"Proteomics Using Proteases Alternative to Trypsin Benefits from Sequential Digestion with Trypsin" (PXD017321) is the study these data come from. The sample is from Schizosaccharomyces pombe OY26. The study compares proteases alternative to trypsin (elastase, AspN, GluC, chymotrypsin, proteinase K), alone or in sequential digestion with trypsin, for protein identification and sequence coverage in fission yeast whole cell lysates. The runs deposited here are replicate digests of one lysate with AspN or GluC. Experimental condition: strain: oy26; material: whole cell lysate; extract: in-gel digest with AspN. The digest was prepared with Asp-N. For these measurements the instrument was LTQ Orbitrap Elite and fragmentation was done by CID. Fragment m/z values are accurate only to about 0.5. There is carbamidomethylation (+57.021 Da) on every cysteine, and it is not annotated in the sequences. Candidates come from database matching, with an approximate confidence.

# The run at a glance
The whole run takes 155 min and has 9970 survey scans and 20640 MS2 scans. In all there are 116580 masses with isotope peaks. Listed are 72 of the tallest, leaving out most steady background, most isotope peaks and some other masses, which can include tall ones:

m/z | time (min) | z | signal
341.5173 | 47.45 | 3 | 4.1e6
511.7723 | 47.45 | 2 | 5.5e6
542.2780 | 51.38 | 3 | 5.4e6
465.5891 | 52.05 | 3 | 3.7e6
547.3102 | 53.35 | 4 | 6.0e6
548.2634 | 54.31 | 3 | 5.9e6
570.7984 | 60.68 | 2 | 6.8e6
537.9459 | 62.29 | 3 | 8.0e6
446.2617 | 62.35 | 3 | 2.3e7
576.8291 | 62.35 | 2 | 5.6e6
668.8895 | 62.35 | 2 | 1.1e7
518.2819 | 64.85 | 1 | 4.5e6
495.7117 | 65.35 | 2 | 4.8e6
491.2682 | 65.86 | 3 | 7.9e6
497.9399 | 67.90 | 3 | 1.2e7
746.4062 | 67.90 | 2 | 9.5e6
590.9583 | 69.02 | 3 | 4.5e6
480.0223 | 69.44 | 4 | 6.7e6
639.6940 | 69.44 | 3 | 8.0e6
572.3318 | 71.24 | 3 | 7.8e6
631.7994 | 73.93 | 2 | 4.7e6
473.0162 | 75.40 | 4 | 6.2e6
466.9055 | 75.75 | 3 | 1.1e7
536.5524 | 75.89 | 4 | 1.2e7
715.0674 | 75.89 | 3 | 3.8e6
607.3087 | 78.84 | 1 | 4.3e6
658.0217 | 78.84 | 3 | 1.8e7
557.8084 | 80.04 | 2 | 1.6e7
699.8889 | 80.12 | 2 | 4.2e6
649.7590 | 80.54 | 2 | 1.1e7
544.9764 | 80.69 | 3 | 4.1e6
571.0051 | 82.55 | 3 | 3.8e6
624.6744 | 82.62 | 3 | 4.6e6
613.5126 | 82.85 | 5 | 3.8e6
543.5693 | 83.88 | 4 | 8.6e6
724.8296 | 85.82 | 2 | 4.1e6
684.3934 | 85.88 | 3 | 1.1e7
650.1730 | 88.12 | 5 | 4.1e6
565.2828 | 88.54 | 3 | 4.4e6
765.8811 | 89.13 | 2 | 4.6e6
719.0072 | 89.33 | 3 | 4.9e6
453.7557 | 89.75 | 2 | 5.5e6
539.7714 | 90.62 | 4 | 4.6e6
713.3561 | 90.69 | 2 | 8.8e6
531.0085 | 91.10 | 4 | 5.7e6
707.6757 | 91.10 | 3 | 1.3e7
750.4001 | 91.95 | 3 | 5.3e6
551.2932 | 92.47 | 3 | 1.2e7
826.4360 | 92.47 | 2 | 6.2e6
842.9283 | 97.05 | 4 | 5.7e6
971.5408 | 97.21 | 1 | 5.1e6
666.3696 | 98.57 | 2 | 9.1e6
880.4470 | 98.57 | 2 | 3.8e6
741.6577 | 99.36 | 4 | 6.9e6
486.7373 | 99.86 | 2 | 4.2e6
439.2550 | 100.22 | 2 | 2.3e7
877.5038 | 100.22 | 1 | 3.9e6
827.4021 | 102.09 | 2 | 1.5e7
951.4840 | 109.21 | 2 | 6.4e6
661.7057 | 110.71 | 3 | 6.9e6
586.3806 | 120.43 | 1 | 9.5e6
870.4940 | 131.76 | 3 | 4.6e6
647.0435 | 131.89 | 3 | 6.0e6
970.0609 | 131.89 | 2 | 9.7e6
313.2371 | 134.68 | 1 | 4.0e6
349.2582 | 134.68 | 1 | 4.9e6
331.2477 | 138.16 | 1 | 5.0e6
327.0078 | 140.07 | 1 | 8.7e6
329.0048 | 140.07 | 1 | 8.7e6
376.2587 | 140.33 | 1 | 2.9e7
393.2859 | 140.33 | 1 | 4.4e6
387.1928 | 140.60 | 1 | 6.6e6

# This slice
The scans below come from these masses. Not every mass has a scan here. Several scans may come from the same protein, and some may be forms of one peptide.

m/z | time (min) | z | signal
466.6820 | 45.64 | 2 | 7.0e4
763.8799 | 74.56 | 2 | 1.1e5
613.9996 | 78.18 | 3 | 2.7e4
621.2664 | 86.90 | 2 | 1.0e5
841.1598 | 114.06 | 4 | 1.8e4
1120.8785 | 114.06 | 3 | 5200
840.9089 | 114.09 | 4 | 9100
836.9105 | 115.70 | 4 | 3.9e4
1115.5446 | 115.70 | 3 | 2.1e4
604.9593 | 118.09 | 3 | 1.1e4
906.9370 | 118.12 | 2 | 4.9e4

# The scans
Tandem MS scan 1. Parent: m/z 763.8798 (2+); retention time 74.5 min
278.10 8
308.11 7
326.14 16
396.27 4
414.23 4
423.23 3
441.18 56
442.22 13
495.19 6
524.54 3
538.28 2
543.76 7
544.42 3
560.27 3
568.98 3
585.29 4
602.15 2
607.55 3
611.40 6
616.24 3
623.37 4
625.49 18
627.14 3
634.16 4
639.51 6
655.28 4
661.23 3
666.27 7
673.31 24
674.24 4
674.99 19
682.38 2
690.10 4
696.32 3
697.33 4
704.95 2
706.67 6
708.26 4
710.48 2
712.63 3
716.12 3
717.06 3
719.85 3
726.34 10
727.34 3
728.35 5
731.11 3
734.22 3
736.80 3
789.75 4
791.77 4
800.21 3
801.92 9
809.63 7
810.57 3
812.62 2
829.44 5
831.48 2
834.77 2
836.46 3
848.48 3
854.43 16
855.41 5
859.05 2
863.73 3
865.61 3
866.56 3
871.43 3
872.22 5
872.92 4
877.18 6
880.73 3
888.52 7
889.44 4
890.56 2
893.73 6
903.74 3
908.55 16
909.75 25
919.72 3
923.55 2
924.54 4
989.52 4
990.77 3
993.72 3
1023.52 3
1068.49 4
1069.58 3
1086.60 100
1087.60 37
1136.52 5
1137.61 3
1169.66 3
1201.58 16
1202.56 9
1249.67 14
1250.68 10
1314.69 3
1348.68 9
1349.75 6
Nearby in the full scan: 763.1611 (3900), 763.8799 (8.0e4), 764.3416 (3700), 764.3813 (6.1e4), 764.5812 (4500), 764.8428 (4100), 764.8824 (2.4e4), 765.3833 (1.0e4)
Putative peptide: DPLDPTSKPGQIVC (0.99)
Fragment annotation: 278.10 (y2), 673.31 (y6), 888.52 (y8), 989.52 (y9), 1086.60 (y10), 1201.58 (y11), 1314.69 (y12), 326.14 (b3), 441.18 (b4), 538.28 (b5), 726.34 (b7), 854.43 (b8), 1136.52 (b11), 1249.67 (b12), 625.49 (b12^2+), 1348.68 (b13), 674.99 (b13^2+), 655.28 (y6-18), 871.43 (y8-17), 308.11 (b3-18), 423.23 (b4-18), 708.26 (b7-18), 836.46 (b8-18), 611.40 (a6), 442.22 (b4 M+1), 674.24 (y6 M+1), 727.34 (b7 M+1), 855.41 (b8 M+1), 889.44 (y8 M+1), 1087.60 (y10 M+1), 1137.61 (b11 M+1), 1202.56 (y11 M+1), 1250.68 (b12 M+1), 1349.75 (b13 M+1)

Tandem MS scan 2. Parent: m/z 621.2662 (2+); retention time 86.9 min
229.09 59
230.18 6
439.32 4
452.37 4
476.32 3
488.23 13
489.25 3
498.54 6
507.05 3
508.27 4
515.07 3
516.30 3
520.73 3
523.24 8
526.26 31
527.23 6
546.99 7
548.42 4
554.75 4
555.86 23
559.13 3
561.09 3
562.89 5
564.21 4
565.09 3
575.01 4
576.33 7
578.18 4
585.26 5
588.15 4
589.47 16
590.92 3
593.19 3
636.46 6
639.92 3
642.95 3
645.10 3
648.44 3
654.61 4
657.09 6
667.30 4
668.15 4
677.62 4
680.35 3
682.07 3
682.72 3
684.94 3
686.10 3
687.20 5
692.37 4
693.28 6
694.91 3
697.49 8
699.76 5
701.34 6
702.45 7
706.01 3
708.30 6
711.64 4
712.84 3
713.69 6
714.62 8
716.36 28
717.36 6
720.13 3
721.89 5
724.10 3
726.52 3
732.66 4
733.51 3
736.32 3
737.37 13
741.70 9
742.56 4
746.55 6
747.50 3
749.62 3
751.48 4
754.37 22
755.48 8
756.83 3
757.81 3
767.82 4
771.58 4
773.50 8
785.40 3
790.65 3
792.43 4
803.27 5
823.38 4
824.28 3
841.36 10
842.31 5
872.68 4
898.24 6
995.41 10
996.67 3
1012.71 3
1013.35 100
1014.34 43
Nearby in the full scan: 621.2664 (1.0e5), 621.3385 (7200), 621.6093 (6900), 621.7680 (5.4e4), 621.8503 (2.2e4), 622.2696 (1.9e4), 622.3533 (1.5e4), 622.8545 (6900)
Putative peptide: DHWSPMSGDPL (0.99)
Fragment annotation: 229.09 (y2), 488.23 (y5), 716.36 (y7), 526.26 (b4), 754.37 (b6), 841.36 (b7), 1013.35 (b9), 555.86 (b10^2+), 785.40 (y8-18), 508.27 (b4-18), 736.32 (b6-18), 823.38 (b7-18), 995.41 (b9-18), 489.25 (y5 M+1), 527.23 (b4 M+1), 717.36 (y7 M+1), 755.48 (b6 M+1), 842.31 (b7 M+1), 1014.34 (b9 M+1)

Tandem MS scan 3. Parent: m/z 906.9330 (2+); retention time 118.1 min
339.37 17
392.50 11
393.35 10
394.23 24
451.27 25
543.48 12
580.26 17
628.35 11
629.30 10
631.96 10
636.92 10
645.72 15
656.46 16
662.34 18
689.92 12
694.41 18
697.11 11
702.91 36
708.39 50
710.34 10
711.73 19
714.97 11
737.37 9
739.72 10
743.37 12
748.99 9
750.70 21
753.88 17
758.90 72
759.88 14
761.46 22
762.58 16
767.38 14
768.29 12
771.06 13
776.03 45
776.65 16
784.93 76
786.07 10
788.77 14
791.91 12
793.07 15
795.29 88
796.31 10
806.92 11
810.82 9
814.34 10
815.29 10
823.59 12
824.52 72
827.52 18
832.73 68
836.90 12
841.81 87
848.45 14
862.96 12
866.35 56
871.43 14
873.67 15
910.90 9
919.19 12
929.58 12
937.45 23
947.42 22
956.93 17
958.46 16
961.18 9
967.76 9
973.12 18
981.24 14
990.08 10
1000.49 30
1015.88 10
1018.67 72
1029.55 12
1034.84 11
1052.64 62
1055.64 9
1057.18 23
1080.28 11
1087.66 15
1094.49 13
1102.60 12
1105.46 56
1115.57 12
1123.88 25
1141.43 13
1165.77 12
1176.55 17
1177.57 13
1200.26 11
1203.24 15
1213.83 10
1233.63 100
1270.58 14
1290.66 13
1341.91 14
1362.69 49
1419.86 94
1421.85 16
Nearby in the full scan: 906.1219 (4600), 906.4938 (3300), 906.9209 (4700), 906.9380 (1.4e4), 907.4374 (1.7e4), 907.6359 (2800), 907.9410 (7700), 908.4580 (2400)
Putative peptide: DSVVAAFAWASKEGPMF (0.99)
Fragment annotation: 394.23 (y3), 451.27 (y4), 580.26 (y5), 708.39 (y6), 795.29 (y7), 866.35 (y8), 1052.64 (y9), 1270.58 (y11), 543.48 (b6), 761.46 (b8), 947.42 (b9), 1018.67 (b10), 1105.46 (b11), 1233.63 (b12), 1362.69 (b13), 1419.86 (b14), 758.90 (b15^2+), 824.52 (b16^2+), 743.37 (b8-18), 929.58 (b9-18), 1000.49 (b10-18), 1087.66 (b11-18), 662.34 (a7 or y12-18^2+), 796.31 (y7 M+1)

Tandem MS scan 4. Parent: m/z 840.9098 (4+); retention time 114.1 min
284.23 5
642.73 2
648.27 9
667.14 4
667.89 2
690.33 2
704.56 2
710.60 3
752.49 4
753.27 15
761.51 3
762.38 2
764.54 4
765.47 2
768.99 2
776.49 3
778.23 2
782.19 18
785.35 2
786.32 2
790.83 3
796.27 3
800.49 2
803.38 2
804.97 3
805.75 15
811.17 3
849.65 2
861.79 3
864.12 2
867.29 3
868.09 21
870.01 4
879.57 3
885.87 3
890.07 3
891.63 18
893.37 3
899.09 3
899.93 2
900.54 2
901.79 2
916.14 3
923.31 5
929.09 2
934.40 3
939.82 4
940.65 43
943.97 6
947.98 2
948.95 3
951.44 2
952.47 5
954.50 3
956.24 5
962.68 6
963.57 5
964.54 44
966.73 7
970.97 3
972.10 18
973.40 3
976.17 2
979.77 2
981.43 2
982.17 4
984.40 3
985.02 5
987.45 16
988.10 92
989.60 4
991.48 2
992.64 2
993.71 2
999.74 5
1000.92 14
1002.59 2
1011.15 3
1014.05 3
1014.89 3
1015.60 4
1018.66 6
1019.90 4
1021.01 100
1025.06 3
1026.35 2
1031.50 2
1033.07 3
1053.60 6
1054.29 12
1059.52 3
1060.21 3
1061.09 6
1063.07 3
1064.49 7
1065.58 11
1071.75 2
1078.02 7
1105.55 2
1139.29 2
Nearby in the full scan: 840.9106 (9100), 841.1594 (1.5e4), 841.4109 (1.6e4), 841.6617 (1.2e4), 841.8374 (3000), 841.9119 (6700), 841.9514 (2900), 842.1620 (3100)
Putative peptide: DSVVAAFAWASKEGPM(+15.99)FEENLRSCRFNIL (0.99)
Fragment annotation: 1065.58 (y8), 648.27 (y15^3+), 782.19 (y19^3+), 805.75 (y20^3+), 987.45 (y25^3+), 690.33 (b7), 761.51 (b8), 1105.55 (b11), 762.38 (b8 M+1)

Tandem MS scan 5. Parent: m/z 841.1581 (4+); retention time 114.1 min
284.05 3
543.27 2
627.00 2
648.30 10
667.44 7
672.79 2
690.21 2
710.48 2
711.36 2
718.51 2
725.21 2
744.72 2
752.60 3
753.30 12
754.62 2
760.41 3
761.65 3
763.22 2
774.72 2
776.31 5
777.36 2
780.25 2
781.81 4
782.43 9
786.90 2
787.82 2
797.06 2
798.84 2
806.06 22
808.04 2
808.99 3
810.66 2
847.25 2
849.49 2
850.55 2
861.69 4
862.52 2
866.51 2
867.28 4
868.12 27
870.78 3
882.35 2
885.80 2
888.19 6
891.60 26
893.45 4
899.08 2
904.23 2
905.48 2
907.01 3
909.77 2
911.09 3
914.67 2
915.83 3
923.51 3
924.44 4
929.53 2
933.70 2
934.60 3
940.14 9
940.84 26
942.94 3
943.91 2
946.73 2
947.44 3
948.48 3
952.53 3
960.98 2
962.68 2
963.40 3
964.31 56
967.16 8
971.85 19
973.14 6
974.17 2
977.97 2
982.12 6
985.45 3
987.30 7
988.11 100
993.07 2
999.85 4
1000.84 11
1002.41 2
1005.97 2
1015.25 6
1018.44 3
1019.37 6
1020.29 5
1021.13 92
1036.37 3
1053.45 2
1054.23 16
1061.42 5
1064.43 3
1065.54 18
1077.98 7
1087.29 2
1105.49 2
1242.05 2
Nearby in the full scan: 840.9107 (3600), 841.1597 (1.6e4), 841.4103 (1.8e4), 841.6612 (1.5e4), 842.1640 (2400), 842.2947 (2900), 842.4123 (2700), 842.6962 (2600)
Putative peptide: DSVVAAFAWASKEGPM(+15.99)FEENLRSCRFNIL selected as M+1 (0.95)
Fragment annotation: 1065.54 (y8), 971.85 (y15^2+), 648.30 (y15^3+), 940.14 (y23^3+), 543.27 (b6), 690.21 (b7), 947.44 (b9), 1018.44 (b10), 891.60 (y7-18 or y22^3+)

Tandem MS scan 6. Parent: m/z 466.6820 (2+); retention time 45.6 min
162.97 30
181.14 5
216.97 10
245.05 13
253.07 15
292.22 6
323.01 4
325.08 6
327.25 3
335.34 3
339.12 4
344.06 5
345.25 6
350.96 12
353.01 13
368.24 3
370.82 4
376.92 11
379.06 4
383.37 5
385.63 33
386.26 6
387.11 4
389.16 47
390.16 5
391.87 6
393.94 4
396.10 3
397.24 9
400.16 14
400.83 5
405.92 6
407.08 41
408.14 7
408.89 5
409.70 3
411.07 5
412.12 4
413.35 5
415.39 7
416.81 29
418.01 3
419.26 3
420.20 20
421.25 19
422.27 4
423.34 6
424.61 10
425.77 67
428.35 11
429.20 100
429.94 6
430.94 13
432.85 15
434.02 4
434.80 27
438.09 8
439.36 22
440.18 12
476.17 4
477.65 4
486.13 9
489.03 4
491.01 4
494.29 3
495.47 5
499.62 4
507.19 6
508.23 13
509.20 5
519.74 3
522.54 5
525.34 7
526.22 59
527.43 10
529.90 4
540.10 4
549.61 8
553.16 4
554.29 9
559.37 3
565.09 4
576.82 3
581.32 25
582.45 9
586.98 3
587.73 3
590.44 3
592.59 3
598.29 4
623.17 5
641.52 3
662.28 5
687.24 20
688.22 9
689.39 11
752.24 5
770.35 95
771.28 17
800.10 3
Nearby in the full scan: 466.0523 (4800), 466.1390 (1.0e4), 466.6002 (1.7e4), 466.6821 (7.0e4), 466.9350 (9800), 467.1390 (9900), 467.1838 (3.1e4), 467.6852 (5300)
Putative peptide: DHWSPM(+15.99)SG (0.99)
Fragment annotation: 162.97 (y2), 407.08 (y4), 253.07 (b2), 439.36 (b3), 526.22 (b4), 623.17 (b5), 770.35 (b6), 385.63 (b6^2+), 429.20 (b7^2+), 476.17 (y5-18), 662.28 (y6-18), 508.23 (b4-18), 752.24 (b6-18), 408.14 (y4 M+1), 509.20 (b4-18 M+1), 771.28 (b6 M+1)

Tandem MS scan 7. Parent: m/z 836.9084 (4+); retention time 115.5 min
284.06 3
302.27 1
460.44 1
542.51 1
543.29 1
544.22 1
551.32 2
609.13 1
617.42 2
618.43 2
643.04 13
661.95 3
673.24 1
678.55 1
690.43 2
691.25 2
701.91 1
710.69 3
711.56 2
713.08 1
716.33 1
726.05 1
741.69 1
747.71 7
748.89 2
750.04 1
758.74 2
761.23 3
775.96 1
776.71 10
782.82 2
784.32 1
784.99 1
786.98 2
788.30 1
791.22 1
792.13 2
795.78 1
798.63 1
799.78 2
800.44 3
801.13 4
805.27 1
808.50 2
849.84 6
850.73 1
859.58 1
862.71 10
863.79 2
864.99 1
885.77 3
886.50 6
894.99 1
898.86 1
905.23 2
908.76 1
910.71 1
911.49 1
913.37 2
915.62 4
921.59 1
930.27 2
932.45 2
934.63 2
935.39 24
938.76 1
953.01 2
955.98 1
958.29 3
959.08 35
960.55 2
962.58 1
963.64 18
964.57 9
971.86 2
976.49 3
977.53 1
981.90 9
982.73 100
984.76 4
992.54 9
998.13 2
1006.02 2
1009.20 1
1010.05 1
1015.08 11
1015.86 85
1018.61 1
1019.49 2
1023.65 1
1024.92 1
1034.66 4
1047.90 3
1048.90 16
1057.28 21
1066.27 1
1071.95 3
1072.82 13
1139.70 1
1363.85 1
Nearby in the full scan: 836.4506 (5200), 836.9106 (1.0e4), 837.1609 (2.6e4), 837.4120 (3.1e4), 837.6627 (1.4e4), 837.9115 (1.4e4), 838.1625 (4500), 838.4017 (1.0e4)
Relative to scan 4, the neutral mass is about 16.01 Da lighter. Recurring here: that scan's b8. Moved by the same mass, divided by the ion's charge: that scan's y15^3+ to 643.04, y19^3+ to 776.71.
Putative peptide: DSVVAAFAWASKEGPMFEENLRSCRFNIL (0.99)
Fragment annotation: 963.64 (y15^2+), 643.04 (y15^3+), 661.95 (y16^3+), 747.71 (y18^3+), 776.71 (y19^3+), 761.23 (b8), 710.69 (b14^2+), 284.06 (b3-18)

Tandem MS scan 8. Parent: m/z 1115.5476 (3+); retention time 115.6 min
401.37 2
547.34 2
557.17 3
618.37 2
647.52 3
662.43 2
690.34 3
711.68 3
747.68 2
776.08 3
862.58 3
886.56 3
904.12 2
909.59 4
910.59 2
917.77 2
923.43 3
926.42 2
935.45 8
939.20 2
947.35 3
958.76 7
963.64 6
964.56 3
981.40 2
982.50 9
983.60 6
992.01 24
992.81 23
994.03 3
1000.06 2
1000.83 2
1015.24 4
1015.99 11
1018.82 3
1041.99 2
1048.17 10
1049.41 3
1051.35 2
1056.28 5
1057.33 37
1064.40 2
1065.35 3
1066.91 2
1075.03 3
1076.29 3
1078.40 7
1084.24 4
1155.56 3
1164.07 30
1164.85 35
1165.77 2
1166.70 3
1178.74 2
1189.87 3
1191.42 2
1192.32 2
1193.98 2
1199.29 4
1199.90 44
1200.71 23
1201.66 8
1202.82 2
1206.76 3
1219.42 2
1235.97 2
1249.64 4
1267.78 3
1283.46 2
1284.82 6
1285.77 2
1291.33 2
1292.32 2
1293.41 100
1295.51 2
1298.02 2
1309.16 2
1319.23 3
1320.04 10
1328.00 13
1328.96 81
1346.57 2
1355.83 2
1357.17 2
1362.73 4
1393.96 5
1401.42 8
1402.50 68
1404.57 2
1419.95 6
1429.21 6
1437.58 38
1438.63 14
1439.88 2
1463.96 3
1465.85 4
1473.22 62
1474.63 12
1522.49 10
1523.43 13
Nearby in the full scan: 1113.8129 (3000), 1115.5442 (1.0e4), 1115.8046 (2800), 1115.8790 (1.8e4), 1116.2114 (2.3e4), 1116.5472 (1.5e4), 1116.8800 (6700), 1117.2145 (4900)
Putative peptide: DSVVAAFAWASKEGPMFEENLRSCRFNIL (0.99)
Fragment annotation: 662.43 (y5), 909.59 (y7), 963.64 (y15^2+), 992.01 (y16^2+), 1164.07 (y19^2+), 1199.90 (y20^2+), 1328.00 (y22^2+), 1437.58 (y24^2+), 982.50 (y25^3+), 1522.49 (y26^2+), 690.34 (b7), 1362.73 (b13), 1084.24 (b20^2+), 910.59 (y7 M+1)

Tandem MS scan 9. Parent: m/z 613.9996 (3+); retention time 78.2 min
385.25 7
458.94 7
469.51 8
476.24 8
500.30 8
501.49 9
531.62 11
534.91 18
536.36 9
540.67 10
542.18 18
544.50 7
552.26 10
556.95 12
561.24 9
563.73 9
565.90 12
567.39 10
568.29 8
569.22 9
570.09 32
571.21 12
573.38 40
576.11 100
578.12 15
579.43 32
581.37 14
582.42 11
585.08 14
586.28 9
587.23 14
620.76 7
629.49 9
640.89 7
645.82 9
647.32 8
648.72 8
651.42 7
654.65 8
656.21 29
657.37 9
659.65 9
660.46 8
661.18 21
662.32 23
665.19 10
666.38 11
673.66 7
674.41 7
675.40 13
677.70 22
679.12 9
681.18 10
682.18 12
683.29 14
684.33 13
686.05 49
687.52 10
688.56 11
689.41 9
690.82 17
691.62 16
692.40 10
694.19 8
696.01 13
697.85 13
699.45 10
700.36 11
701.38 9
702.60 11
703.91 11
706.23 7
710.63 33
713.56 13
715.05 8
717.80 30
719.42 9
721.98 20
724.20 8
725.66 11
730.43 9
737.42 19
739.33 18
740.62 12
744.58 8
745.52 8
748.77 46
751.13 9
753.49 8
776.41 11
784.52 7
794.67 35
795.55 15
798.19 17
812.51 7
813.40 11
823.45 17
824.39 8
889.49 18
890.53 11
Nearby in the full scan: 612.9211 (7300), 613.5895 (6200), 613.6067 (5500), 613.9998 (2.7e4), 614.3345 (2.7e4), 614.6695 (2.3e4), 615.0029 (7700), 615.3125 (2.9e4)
Putative peptide: DTKNAVFLKIEAEKFS (0.99)
Fragment annotation: 581.37 (y5), 710.63 (y6), 823.45 (y7), 748.77 (y13^2+), 812.51 (y14^2+), 576.11 (y15^3+), 629.49 (b6), 776.41 (b7), 889.49 (b8), 565.90 (b10^2+), 730.43 (b13^2+), 794.67 (b14^2+), 579.43 (b15^3+), 824.39 (y7 M+1), 890.53 (b8 M+1)

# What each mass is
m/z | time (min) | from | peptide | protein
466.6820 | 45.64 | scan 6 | DHWSPM(+15.99)SG | eft201
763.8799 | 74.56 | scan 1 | DPLDPTSKPGQIVC | eft201
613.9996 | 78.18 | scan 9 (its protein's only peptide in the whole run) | DTKNAVFLKIEAEKFS | grx4 (rests on one peptide)
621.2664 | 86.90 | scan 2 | DHWSPMSGDPL | eft201
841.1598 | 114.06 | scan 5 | DSVVAAFAWASKEGPM(+15.99)FEENLRSCRFNIL selected as M+1 | eft201
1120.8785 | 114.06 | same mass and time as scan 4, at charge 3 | DSVVAAFAWASKEGPM(+15.99)FEENLRSCRFNIL | eft201
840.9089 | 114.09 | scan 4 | DSVVAAFAWASKEGPM(+15.99)FEENLRSCRFNIL | eft201
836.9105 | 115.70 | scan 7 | DSVVAAFAWASKEGPMFEENLRSCRFNIL | eft201
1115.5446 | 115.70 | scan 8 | DSVVAAFAWASKEGPMFEENLRSCRFNIL | eft201
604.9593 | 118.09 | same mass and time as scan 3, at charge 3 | DSVVAAFAWASKEGPMF | eft201
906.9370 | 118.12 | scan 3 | DSVVAAFAWASKEGPMF | eft201

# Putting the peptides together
- Scans 1, 2, 3, 4, 5, 6, 7 and 8: 5 peptides of Elongation factor 2 (eft201, O14460). These scans cover residues 661-689 and 799-820 of its 842 residues.